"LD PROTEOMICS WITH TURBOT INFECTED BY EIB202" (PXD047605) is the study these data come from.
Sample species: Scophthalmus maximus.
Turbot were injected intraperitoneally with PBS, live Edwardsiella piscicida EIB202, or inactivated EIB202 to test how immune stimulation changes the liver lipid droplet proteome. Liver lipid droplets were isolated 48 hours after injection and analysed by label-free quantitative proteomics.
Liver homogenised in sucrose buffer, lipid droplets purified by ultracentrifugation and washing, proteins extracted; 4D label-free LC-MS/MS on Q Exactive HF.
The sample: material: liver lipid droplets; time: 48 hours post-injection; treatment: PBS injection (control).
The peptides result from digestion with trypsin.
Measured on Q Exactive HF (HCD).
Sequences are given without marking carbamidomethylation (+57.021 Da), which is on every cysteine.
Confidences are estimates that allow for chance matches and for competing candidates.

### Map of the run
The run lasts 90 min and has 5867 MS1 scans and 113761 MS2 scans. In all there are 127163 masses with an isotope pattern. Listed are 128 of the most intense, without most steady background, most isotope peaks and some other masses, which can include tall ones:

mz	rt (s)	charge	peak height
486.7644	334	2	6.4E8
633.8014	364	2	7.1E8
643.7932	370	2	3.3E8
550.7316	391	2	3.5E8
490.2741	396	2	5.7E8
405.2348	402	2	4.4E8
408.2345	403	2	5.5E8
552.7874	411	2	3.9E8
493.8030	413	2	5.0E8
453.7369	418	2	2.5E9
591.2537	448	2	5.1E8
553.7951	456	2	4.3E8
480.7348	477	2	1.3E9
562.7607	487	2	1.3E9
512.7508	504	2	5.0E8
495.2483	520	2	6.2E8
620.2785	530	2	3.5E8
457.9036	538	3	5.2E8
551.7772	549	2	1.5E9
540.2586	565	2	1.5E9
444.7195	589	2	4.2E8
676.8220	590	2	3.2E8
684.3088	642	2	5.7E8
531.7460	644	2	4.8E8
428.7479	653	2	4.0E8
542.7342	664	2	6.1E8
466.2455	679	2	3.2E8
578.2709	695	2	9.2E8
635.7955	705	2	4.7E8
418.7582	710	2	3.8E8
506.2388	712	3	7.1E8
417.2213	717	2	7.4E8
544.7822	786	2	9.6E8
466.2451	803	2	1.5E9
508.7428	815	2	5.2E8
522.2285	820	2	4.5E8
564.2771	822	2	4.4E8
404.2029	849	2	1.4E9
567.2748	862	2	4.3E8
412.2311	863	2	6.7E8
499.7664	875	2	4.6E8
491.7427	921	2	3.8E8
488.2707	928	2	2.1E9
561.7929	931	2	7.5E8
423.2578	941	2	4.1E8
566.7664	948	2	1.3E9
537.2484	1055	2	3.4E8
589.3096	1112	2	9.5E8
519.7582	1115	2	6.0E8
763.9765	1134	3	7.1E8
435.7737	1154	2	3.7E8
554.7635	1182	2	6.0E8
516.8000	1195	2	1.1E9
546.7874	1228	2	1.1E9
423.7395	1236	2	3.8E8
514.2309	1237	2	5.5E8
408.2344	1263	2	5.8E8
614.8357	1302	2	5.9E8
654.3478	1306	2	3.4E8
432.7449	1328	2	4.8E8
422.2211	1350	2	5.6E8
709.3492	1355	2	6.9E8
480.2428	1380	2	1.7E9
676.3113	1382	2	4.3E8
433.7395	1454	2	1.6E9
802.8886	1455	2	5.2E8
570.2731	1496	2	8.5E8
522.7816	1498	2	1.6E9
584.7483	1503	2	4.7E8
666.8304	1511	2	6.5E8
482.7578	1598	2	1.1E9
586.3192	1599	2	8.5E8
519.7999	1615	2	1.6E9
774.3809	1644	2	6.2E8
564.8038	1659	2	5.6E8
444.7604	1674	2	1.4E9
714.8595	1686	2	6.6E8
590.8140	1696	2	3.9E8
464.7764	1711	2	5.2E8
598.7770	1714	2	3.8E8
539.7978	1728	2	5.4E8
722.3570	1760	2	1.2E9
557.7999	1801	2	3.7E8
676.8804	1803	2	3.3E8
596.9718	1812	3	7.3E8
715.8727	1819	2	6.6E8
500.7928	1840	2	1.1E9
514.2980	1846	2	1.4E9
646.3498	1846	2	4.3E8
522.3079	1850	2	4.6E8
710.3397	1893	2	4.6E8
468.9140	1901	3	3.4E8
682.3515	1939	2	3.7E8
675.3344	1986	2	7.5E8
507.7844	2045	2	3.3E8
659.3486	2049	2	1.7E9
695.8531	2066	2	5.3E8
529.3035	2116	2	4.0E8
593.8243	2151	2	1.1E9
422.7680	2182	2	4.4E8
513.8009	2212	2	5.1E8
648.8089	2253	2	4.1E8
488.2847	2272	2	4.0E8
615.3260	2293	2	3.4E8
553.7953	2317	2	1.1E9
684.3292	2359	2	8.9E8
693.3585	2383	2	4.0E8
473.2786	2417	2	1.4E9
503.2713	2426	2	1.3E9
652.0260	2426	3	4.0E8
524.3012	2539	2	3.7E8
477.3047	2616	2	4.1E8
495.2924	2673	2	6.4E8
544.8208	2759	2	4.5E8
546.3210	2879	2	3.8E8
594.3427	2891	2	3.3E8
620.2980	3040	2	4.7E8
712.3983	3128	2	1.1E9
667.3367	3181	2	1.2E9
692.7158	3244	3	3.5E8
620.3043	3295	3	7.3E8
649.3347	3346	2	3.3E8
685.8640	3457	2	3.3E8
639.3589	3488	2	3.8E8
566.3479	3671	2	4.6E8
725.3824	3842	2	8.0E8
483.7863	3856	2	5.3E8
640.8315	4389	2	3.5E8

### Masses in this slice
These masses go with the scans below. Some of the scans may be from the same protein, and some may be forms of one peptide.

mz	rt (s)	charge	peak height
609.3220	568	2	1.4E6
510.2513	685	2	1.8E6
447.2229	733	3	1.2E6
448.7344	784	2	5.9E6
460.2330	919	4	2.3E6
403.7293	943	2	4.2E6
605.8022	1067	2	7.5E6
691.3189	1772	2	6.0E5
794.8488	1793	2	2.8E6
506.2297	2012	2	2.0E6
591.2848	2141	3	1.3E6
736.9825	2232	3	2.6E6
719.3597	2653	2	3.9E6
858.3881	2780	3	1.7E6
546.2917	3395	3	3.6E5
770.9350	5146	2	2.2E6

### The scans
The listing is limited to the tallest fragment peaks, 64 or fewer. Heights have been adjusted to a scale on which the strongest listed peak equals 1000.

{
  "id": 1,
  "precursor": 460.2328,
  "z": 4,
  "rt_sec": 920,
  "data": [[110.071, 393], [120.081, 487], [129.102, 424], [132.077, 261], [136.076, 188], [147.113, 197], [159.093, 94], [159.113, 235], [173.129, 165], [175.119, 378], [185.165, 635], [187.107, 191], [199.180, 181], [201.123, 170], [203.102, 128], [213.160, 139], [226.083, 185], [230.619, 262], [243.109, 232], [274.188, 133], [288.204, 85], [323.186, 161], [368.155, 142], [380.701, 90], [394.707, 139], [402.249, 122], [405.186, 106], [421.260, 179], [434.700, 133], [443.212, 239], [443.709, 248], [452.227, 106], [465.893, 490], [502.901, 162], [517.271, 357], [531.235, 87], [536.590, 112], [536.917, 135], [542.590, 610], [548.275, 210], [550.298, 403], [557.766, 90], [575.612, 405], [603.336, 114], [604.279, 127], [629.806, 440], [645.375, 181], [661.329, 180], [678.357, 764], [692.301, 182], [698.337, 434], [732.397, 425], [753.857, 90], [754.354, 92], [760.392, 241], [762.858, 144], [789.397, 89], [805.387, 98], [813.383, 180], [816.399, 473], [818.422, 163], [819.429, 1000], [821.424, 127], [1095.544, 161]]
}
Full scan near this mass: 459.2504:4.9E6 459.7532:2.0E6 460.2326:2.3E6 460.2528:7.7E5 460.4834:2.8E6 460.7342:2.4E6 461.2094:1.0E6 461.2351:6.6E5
Marked peaks:
ion	m/z
y1	175.119
y2	288.204
y3	402.249
y4	517.271
y5	645.375
y5++	323.186
y6	760.392
y6++	380.701
y9	1095.544
y9++	548.275
y10++	629.806
y11++	698.337
y11+++	465.893
y12++	762.858
y13++	813.383
y13+++	542.590
y14+++	575.612
b2	213.160
b11++	661.329
y12-H2O++	753.857
a2	185.165
int VT-CO	173.129
int VT	201.123
int TEH	368.155
immonium H	110.071
immonium F	120.081
immonium Y	136.076
y12-H2O++ isotope	754.354
What it could be:
* IVTEHYSTFDKDNIR [99%]
From: Cytochrome P450 1A (F2P81_004849, A0A6A4TNE0)

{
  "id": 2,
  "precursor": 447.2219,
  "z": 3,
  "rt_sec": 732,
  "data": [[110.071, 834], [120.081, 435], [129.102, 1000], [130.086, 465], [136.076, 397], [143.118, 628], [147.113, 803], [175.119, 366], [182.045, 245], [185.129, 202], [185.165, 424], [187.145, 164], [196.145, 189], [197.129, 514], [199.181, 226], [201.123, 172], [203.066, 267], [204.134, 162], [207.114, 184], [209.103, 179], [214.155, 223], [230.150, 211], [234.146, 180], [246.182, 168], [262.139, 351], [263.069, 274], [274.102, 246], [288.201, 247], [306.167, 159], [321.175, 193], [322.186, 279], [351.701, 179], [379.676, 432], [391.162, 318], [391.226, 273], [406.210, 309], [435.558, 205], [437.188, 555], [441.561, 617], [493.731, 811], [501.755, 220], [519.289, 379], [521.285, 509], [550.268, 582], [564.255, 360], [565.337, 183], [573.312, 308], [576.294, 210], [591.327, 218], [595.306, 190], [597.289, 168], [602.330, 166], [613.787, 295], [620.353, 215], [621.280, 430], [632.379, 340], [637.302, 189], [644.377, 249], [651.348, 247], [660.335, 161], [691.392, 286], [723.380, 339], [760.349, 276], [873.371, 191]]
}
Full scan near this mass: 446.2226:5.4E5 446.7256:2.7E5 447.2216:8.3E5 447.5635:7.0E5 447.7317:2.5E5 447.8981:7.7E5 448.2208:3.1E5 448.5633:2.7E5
Against scan 1, this peptide measures about 498.26 Da lighter. Moved by the same mass, divided by the ion's charge: that scan's y5 to 147.113 (y1 here), y6 to 262.139 (y2 here), y9 to 597.289 (y5 here), y13++ to 564.255 (y9++ here).
Marked peaks:
ion	m/z
y1	147.113
y2	262.139
y5	597.289
y6	760.349
y9++	564.255
y10++	613.787
y1-H2O	129.102
y1-NH3	130.086
a2	185.165
immonium H	110.071
immonium F	120.081
immonium Y	136.076
What it could be:
* IVTEHYSTFDK [90%]
From: Cytochrome P450 1A (F2P81_004849, A0A6A4TNE0)

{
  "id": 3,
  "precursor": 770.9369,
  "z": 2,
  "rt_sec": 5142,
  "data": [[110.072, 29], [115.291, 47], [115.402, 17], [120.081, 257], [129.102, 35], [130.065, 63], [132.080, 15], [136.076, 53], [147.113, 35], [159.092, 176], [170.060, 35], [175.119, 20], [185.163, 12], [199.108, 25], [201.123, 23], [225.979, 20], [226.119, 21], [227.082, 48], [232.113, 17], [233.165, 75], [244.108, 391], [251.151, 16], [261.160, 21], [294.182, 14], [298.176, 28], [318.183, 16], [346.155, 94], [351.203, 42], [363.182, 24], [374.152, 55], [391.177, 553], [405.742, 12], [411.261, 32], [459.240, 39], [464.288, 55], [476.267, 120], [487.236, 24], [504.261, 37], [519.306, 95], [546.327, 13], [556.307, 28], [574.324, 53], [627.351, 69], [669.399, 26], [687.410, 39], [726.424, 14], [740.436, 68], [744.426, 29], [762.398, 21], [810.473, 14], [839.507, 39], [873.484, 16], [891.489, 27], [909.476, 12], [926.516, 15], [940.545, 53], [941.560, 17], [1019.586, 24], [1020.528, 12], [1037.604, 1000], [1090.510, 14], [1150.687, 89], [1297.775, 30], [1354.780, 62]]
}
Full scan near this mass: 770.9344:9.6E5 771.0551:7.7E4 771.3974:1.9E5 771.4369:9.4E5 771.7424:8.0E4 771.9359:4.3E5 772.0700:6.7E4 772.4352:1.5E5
Marked peaks:
ion	m/z
y1	147.113
y2	294.182
y3	351.203
y4	464.288
y5	627.351
y6	740.436
y7	839.507
y8	940.545
y9	1037.604
y9++	519.306
y10	1150.687
y12	1354.780
b2	244.108
b3	391.177
b4	504.261
y1-H2O	129.102
y9-H2O	1019.586
a3	363.182
a4	476.267
int PT	199.108
int TV	201.123
int FI-CO	233.165
int FI	261.160
int PTV	298.176
int GFI	318.183
int IPTV	411.261
int PTVLY	574.324
int PTVLYL	687.410
immonium F	120.081
immonium Y	136.076
immonium W	159.092
What it could be:
* WGFIPTVLYLGFK [90%]
From: Mitochondrial import receptor subunit TOM7 homolog (TOMM7, A0A8D3BK91)

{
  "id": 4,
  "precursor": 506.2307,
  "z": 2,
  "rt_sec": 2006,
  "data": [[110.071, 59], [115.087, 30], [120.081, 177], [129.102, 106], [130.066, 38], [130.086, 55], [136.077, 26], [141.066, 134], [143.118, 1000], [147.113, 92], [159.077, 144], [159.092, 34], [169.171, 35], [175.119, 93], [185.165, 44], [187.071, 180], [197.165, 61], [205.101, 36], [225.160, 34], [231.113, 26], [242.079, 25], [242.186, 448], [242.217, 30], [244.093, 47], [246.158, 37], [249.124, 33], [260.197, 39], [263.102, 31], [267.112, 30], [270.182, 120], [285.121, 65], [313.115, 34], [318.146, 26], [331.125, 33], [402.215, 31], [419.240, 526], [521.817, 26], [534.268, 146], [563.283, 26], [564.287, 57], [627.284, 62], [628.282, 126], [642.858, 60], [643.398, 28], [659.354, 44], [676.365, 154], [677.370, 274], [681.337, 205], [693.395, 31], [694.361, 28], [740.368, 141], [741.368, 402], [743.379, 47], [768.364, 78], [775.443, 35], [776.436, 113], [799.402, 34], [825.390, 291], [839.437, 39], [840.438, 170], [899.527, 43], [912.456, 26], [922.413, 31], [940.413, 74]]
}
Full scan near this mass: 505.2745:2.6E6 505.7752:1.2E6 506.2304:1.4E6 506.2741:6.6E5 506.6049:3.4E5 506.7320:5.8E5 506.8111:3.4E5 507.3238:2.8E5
Marked peaks:
ion	m/z
y1	175.119
y3	419.240
y4	534.268
y5	681.337
y6	768.364
y7	825.390
y8	940.413
b2	187.071
b3	244.093
b4	331.125
y3-NH3	402.215
y8-H2O	922.413
b4-H2O	313.115
a2	159.077
immonium F	120.081
What it could be:
* ADGSFDPFR [99%]
From: Cytochrome P450 1A (F2P81_004849, A0A6A4TNE0)

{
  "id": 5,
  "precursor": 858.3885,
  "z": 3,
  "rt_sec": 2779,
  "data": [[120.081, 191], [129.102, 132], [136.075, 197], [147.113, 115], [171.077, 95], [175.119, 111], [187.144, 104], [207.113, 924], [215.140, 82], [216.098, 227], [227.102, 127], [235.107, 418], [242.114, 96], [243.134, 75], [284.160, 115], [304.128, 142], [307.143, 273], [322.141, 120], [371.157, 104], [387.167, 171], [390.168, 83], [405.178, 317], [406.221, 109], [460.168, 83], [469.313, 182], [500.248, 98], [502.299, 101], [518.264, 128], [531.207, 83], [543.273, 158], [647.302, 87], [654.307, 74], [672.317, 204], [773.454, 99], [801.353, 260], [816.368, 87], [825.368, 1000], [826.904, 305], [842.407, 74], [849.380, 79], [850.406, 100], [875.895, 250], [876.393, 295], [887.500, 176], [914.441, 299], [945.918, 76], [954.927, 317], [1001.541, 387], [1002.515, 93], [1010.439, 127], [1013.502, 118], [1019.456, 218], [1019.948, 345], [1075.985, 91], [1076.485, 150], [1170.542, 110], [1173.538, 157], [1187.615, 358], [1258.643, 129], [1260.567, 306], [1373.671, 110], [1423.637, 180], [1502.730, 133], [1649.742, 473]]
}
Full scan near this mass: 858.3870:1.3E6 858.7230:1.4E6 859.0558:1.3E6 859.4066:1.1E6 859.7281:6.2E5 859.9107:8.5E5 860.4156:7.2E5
Marked peaks:
ion	m/z
y1	147.113
y2	307.143
y4	543.273
y5	672.317
y6	801.353
y7	914.441
y8	1013.502
y9	1173.538
y10	1260.567
y11	1423.637
y13	1649.742
y13++	825.368
y14++	875.895
y16++	954.927
y17++	1019.456
y18++	1075.985
b2	235.107
b3	322.141
y1-H2O	129.102
y5-H2O	654.307
y13-H2O++	816.368
y16-H2O++	945.918
y17-H2O++	1010.439
b3-H2O	304.128
b4-H2O	405.178
b5-H2O	518.264
b6-H2O	647.302
a2	207.113
int TL-CO	187.144
int TL	215.140
int PE	227.102
int LE	243.134
int PEY	390.168
immonium F	120.081
immonium Y	136.075
y14++ isotope	876.393
y18++ isotope	1076.485
What it could be:
* SFSTLEGTTPEYSCVLEEHVCK [99%]
From: Cytochrome P450 1A (F2P81_004849, A0A6A4TNE0)

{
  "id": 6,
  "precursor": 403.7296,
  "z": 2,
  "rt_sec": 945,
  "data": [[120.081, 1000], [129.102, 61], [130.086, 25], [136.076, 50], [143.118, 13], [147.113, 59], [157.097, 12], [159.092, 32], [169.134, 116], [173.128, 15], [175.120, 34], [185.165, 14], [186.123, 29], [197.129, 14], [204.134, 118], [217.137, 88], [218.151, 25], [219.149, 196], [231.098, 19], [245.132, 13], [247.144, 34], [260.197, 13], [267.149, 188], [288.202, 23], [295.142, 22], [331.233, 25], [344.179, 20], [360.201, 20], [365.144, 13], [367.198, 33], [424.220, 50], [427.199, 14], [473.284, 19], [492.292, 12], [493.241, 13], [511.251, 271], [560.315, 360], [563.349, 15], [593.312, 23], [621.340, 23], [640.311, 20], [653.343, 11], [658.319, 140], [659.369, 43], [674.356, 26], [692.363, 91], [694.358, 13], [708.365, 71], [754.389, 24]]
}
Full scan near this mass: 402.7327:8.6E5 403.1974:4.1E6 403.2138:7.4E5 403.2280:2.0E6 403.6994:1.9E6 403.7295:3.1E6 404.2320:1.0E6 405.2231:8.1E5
Marked peaks:
ion	m/z
y1	175.120
y3	360.201
y4	473.284
y5	560.315
b2	247.144
a2	219.149
immonium F	120.081
What it could be:
* FVSINAR [30%]
From: Cytochrome P450 1A (F2P81_004849, A0A6A4TNE0), if the peptide is right
Apparently also in the isolation window: FFSGYGK/2 at m/z 403.20, with y1 147.113, y2 204.134, b2 295.142, y3 367.198, y4 424.220, y5 511.251, y6 658.319

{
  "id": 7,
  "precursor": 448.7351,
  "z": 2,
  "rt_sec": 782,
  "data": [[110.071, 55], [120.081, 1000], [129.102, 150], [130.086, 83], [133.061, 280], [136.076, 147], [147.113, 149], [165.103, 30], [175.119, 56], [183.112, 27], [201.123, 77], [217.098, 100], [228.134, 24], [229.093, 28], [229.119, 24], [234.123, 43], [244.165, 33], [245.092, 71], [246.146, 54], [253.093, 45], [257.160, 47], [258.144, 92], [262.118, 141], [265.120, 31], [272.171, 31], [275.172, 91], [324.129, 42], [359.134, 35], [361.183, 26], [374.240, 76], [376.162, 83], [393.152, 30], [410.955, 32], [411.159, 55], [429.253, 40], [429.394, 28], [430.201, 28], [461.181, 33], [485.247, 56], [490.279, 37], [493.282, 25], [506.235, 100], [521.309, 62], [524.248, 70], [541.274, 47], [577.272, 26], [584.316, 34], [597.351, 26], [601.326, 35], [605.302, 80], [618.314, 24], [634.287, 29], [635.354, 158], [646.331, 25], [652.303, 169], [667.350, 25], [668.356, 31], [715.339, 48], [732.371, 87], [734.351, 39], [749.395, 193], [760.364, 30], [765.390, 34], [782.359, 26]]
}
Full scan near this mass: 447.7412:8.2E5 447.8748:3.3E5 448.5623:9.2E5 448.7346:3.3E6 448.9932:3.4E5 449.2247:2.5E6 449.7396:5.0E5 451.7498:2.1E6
Marked peaks:
ion	m/z
y1	147.113
y2	275.172
y3	374.240
y4	521.309
y5	635.354
y6	749.395
b2	262.118
b3	376.162
y1-H2O	129.102
y1-NH3	130.086
y2-H2O	257.160
y2-NH3	258.144
y6-NH3	732.371
b2-NH3	245.092
b3-NH3	359.134
a2	234.123
int VQ	228.134
int NN	229.093
immonium F	120.081
What it could be:
* FNNFVQK [99%]
From: Cytochrome P450 1A (F2P81_004849, A0A6A4TNE0)

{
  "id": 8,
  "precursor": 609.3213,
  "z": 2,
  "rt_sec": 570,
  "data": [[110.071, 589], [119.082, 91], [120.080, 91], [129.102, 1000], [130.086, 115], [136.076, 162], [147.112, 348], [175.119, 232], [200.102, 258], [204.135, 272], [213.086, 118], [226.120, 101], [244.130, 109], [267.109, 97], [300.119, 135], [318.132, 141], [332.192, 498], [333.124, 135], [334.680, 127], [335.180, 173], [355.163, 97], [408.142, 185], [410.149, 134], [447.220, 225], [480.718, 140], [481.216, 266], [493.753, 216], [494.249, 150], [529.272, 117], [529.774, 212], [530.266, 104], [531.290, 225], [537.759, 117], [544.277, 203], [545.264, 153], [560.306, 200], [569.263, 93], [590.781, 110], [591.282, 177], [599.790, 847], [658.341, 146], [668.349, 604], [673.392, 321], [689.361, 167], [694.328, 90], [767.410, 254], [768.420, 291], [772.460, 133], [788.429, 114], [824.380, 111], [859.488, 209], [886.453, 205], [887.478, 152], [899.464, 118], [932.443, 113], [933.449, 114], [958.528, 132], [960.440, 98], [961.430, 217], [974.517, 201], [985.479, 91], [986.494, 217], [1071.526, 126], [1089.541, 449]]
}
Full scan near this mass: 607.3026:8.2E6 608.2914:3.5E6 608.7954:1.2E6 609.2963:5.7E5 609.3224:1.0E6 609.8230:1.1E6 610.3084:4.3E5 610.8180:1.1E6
Marked peaks: -
What it could be: unassigned

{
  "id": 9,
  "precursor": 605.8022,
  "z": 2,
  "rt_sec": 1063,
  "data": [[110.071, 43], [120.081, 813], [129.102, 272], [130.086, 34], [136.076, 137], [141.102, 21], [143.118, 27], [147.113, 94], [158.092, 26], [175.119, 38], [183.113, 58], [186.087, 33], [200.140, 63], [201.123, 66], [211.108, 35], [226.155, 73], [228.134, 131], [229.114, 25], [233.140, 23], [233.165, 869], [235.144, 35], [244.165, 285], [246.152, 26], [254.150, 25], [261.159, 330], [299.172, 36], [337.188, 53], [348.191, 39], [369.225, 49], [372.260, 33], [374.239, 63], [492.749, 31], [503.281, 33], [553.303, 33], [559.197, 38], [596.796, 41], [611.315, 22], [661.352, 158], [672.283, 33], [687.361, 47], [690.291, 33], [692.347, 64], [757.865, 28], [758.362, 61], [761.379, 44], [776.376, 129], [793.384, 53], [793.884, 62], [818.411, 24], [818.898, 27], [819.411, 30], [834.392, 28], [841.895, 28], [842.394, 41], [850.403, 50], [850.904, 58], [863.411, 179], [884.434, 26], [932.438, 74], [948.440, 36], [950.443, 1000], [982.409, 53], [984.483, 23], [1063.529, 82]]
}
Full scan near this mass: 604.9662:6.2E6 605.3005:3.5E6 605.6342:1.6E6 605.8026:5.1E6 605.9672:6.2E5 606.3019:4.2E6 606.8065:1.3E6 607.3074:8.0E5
Marked peaks:
ion	m/z
y1	147.113
y3	374.239
y4	503.281
y6	661.352
y7	776.376
y8	863.411
y10	1063.529
b2	261.159
b3	348.191
b9	950.443
y1-H2O	129.102
y1-NH3	130.086
y7-H2O	758.362
b9-H2O	932.438
a2	233.165
precursor-H2O++	596.796
int LS-H2O	183.113
int LN-CO	200.140
int LS	201.123
int LN	228.134
immonium F	120.081
What it could be:
* FLSSDGTELNK [99%]
From: Cytochrome P450 1A (F2P81_004849, A0A6A4TNE0)

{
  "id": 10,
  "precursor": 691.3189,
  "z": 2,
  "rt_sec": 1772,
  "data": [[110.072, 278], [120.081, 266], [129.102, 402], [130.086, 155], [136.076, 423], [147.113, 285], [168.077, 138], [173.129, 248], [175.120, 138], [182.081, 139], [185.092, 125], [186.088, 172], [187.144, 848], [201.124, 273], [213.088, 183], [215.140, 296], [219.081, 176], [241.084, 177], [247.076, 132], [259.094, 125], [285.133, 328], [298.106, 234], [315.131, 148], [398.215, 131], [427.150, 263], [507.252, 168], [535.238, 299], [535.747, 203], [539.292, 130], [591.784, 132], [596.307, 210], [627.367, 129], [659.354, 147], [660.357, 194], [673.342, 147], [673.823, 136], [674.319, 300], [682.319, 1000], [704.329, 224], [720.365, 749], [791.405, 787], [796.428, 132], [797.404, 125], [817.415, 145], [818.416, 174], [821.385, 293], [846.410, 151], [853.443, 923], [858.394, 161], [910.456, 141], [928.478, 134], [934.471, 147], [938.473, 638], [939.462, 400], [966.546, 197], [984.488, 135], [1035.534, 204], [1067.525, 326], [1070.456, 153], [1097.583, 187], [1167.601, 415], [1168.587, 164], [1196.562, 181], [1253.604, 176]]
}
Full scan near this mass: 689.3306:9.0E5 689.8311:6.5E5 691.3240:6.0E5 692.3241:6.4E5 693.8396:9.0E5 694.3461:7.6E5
Marked peaks:
ion	m/z
y1	182.081
y4	507.252
y6	720.365
y7	791.405
y8	938.473
y9	1067.525
y10	1196.562
y11	1253.604
b2	186.088
b3	315.131
b2-H2O	168.077
b3-NH3	298.106
b4-NH3	427.150
b10-NH3	1070.456
b10-H2O++	535.238
b11-H2O++	591.784
precursor-H2O++	682.319
immonium F	120.081
immonium Y	136.076
What it could be:
* QGEEFAGRPDLY [90%]
From: Cytochrome P450 1A (F2P81_004849, A0A6A4TNE0)

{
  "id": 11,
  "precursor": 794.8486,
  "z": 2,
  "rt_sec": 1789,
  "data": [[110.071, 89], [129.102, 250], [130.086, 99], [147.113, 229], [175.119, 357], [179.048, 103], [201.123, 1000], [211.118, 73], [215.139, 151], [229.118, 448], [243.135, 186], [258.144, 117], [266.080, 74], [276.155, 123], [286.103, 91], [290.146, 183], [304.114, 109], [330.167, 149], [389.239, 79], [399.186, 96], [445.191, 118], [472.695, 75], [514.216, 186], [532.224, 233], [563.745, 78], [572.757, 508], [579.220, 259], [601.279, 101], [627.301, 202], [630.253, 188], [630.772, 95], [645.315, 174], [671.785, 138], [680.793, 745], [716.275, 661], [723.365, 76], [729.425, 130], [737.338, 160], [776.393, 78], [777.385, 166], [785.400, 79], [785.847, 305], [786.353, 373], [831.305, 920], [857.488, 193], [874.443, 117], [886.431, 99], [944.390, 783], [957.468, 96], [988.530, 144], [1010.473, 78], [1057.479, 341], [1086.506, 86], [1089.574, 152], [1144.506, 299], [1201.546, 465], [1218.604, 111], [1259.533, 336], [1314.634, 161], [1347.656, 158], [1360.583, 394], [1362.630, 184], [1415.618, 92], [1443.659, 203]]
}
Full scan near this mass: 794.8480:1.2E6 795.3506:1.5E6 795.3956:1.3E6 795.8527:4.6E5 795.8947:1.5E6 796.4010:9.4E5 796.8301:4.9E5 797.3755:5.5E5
Marked peaks:
ion	m/z
y1	175.119
y2	290.146
y4	579.220
y5	716.275
y6	831.305
y7	944.390
y7++	472.695
y8	1057.479
y9	1144.506
y9++	572.757
y10	1259.533
y11	1360.583
y11++	680.793
y12++	737.338
b2	229.118
b3	330.167
b4	445.191
b5	532.224
b6	645.315
b9	1010.473
y9-H2O++	563.745
y11-H2O++	671.785
b5-H2O	514.216
b6-H2O	627.301
a2	201.123
precursor-H2O++	785.847
int IT	215.139
int TDS-H2O	286.103
int TDS	304.114
immonium H	110.071
precursor-H2O++ isotope	786.353
What it could be:
* DITDSLIDHCEDR [99%]
From: Cytochrome P450 1A (F2P81_004849, A0A6A4TNE0)

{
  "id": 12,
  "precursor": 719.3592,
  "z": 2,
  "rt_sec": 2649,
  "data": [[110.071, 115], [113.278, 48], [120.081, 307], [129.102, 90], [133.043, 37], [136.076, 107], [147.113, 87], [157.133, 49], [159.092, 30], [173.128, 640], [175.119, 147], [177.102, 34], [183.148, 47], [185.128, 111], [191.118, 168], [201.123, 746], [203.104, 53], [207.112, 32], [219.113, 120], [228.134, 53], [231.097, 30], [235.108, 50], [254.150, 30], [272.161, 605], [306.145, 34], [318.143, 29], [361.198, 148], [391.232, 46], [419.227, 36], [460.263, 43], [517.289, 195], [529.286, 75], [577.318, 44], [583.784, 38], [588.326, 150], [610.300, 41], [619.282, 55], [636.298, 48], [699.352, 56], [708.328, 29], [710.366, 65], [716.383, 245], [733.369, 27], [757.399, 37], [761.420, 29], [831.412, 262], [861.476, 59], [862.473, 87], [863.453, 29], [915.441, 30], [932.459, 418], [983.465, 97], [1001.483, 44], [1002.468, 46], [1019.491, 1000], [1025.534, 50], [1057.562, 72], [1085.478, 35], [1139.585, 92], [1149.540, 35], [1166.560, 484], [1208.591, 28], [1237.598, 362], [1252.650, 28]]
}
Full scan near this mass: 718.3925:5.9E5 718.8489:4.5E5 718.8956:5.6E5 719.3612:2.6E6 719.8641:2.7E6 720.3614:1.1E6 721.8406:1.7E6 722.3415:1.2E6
Marked peaks:
ion	m/z
y1	175.119
y2	361.198
y3	460.263
y4	517.289
y5	588.326
y6	716.383
y7	831.412
y8	932.459
y9	1019.491
y10	1166.560
y10++	583.784
y11	1237.598
b2	201.123
b3	272.161
b4	419.227
y6-NH3	699.352
y8-NH3	915.441
y9-H2O	1001.483
y9-NH3	1002.468
y10-NH3	1149.540
y11-H2O++	610.300
b3-H2O	254.150
a2	173.128
a4	391.232
int LA-CO	157.133
int LA	185.128
int AF-CO	191.118
int FS-CO	207.112
int AF	219.113
int AGV	228.134
int FS	235.108
int AFS	306.145
immonium F	120.081
immonium W	159.092
What it could be:
* SLAFSTDQAGVWR [99%]
From: Cytochrome P450 1A (F2P81_004849, A0A6A4TNE0)

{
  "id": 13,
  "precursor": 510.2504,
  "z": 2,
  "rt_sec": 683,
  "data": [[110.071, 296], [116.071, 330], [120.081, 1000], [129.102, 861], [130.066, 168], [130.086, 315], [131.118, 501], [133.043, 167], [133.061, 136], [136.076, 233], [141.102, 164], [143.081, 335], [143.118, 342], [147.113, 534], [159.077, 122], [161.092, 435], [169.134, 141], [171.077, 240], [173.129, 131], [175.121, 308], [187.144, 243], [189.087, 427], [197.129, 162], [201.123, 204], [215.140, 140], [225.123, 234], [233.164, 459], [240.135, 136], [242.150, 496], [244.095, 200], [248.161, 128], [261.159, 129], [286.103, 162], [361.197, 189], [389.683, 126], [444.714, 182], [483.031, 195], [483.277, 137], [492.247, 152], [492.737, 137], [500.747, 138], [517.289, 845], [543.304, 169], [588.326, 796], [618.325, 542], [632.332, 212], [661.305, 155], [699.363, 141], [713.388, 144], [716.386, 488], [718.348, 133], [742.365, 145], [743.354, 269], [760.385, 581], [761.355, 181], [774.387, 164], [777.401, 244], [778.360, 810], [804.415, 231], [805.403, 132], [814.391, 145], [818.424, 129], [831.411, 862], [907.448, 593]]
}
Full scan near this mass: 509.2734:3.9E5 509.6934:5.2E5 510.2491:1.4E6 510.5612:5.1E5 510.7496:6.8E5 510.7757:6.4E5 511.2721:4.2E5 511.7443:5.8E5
Compared with scan 12, this peptide measures about 418.22 Da lighter. Recurring here: that scan's y1, y2, y4, y5, y6 and y7.
Marked peaks:
ion	m/z
y1	175.121
y2	361.197
y4	517.289
y5	588.326
y6	716.386
y7	831.411
b2	189.087
y6-NH3	699.363
y7-NH3	814.391
b2-H2O	171.077
b3-H2O	286.103
a2	161.092
What it could be:
* STDQAGVWR [99%]
From: Cytochrome P450 1A (F2P81_004849, A0A6A4TNE0)

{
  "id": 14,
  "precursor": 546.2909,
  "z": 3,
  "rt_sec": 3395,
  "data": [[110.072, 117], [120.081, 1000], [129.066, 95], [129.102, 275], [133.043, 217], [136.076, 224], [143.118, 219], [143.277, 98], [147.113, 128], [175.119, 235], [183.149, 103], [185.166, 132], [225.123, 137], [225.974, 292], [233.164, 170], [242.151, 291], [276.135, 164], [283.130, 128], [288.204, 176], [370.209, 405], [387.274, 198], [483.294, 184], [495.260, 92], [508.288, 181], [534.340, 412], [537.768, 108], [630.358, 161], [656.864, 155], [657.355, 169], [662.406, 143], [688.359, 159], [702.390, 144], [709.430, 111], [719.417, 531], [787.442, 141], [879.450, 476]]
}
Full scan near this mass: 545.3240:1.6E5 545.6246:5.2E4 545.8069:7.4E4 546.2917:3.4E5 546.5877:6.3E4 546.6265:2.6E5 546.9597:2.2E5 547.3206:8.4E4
Marked peaks:
ion	m/z
y1	175.119
y2	288.204
y3	387.274
y4	534.340
y5	662.406
y6	719.417
y7	879.450
b2	242.151
b3	370.209
b4	483.294
b5	630.358
y6-NH3	702.390
b2-NH3	225.123
int FQ	276.135
immonium F	120.081
immonium C(cam)	133.043
What it could be:
* LQQLFQCGQFVIR [99%]
From: Mitochondrial import receptor subunit TOM7 homolog (TOMM7, A0A8D3BK91)

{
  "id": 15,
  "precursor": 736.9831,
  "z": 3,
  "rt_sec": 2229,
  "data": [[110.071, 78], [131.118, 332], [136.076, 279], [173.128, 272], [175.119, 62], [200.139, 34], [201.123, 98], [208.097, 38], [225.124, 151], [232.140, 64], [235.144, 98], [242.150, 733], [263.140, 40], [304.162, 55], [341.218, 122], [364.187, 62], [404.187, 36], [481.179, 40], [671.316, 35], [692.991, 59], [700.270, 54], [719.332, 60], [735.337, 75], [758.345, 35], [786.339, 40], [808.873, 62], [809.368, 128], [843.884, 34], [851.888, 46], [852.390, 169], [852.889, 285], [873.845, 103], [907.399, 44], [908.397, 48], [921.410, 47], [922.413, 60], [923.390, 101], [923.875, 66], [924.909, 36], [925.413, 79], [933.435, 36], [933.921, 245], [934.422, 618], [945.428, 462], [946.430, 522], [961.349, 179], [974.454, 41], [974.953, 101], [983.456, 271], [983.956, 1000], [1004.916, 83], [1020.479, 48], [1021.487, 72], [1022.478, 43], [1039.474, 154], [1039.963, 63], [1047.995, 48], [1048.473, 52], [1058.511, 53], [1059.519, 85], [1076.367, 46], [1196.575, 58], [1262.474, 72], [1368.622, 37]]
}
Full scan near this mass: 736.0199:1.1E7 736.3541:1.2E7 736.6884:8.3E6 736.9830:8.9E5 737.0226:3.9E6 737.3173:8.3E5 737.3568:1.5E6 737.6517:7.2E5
Marked peaks:
ion	m/z
y1	175.119
y2	232.140
y4	404.187
y9	961.349
y9++	481.179
y10	1076.367
y12	1262.474
y13++	700.270
y16++	873.845
y18++	1004.916
b2	201.123
b3	364.187
a2	173.128
immonium H	110.071
immonium Y	136.076
What it could be:
* SLYVAEFHSVDPDDDDGDGR [99%]
From: RNA helicase (ddx61, A0A8D3A0T6)
Apparently also in the isolation window: LQVYSFTGDHLPESQAEER/3 at m/z 736.02, with b2 242.150, y2 304.162, b3 341.218, y6 719.332, y8 945.428, y9 1058.511

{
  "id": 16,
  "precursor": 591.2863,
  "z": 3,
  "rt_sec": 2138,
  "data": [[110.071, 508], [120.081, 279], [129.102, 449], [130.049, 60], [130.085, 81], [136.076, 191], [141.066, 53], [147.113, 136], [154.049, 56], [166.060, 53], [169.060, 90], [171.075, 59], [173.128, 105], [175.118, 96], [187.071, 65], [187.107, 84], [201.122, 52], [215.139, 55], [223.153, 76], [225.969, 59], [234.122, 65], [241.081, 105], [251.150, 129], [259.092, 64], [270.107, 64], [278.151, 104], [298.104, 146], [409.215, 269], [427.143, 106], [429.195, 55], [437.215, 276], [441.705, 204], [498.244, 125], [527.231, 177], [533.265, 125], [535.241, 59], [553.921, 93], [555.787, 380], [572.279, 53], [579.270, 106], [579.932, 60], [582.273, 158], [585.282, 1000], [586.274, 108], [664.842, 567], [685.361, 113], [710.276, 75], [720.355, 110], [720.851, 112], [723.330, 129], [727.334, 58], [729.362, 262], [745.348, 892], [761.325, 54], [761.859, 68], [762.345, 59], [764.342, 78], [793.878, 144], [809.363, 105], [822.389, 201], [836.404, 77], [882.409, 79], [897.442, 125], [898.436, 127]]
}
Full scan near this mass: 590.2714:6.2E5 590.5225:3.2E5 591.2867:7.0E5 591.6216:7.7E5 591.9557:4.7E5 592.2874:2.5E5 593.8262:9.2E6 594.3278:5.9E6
Marked peaks:
ion	m/z
y1	175.118
y3	409.215
y4	572.279
y5	685.361
y7	897.442
y9++	555.787
y11++	664.842
y12++	729.362
y13++	793.878
y14++	822.389
y12-H2O++	720.355
y12-NH3++	720.851
b2-NH3	169.060
b3-NH3	298.104
b4-NH3	427.143
b8-H2O++	429.195
b10-H2O++	535.241
precursor-H2O+++	585.282
int GE	187.071
int EE-H2O	241.081
int EE	259.092
int PDLYSF	723.330
immonium F	120.081
immonium Y	136.076
What it could be:
* QGEEFAGRPDLYSFR [99%]
From: Cytochrome P450 1A (F2P81_004849, A0A6A4TNE0)

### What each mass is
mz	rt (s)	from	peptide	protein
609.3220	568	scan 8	no label	-
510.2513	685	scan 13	STDQAGVWR	Cytochrome P450 1A (A0A6A4TNE0)
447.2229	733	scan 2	IVTEHYSTFDK	Cytochrome P450 1A (A0A6A4TNE0)
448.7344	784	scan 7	FNNFVQK	Cytochrome P450 1A (A0A6A4TNE0)
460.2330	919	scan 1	IVTEHYSTFDKDNIR	Cytochrome P450 1A (A0A6A4TNE0)
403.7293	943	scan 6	FVSINAR (only a guess)	Cytochrome P450 1A (A0A6A4TNE0), if the peptide is right
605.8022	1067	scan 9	FLSSDGTELNK	Cytochrome P450 1A (A0A6A4TNE0)
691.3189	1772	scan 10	QGEEFAGRPDLY	Cytochrome P450 1A (A0A6A4TNE0)
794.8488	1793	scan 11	DITDSLIDHCEDR	Cytochrome P450 1A (A0A6A4TNE0)
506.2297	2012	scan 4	ADGSFDPFR	Cytochrome P450 1A (A0A6A4TNE0)
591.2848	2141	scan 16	QGEEFAGRPDLYSFR	Cytochrome P450 1A (A0A6A4TNE0)
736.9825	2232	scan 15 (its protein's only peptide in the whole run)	SLYVAEFHSVDPDDDDGDGR	ddx61 (rests on one peptide)
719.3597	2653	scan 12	SLAFSTDQAGVWR	Cytochrome P450 1A (A0A6A4TNE0)
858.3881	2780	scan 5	SFSTLEGTTPEYSCVLEEHVCK	Cytochrome P450 1A (A0A6A4TNE0)
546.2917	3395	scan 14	LQQLFQCGQFVIR	TOMM7
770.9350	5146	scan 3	WGFIPTVLYLGFK	TOMM7

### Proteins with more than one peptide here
- Scans 1, 2, 4, 5, 7, 9, 10, 11, 12, 13 and 16: 11 peptides of Cytochrome P450 1A (F2P81_004849, A0A6A4TNE0). These scans cover residues 144-158, 165-177, 189-210, 225-233, 303-337 and 477-487 of its 561 residues. Scan 6 may belong here too.
- Scans 3 and 14: 2 peptides of Mitochondrial import receptor subunit TOM7 homolog (TOMM7, A0A8D3BK91). These scans cover residues 12-37 of its 69 residues.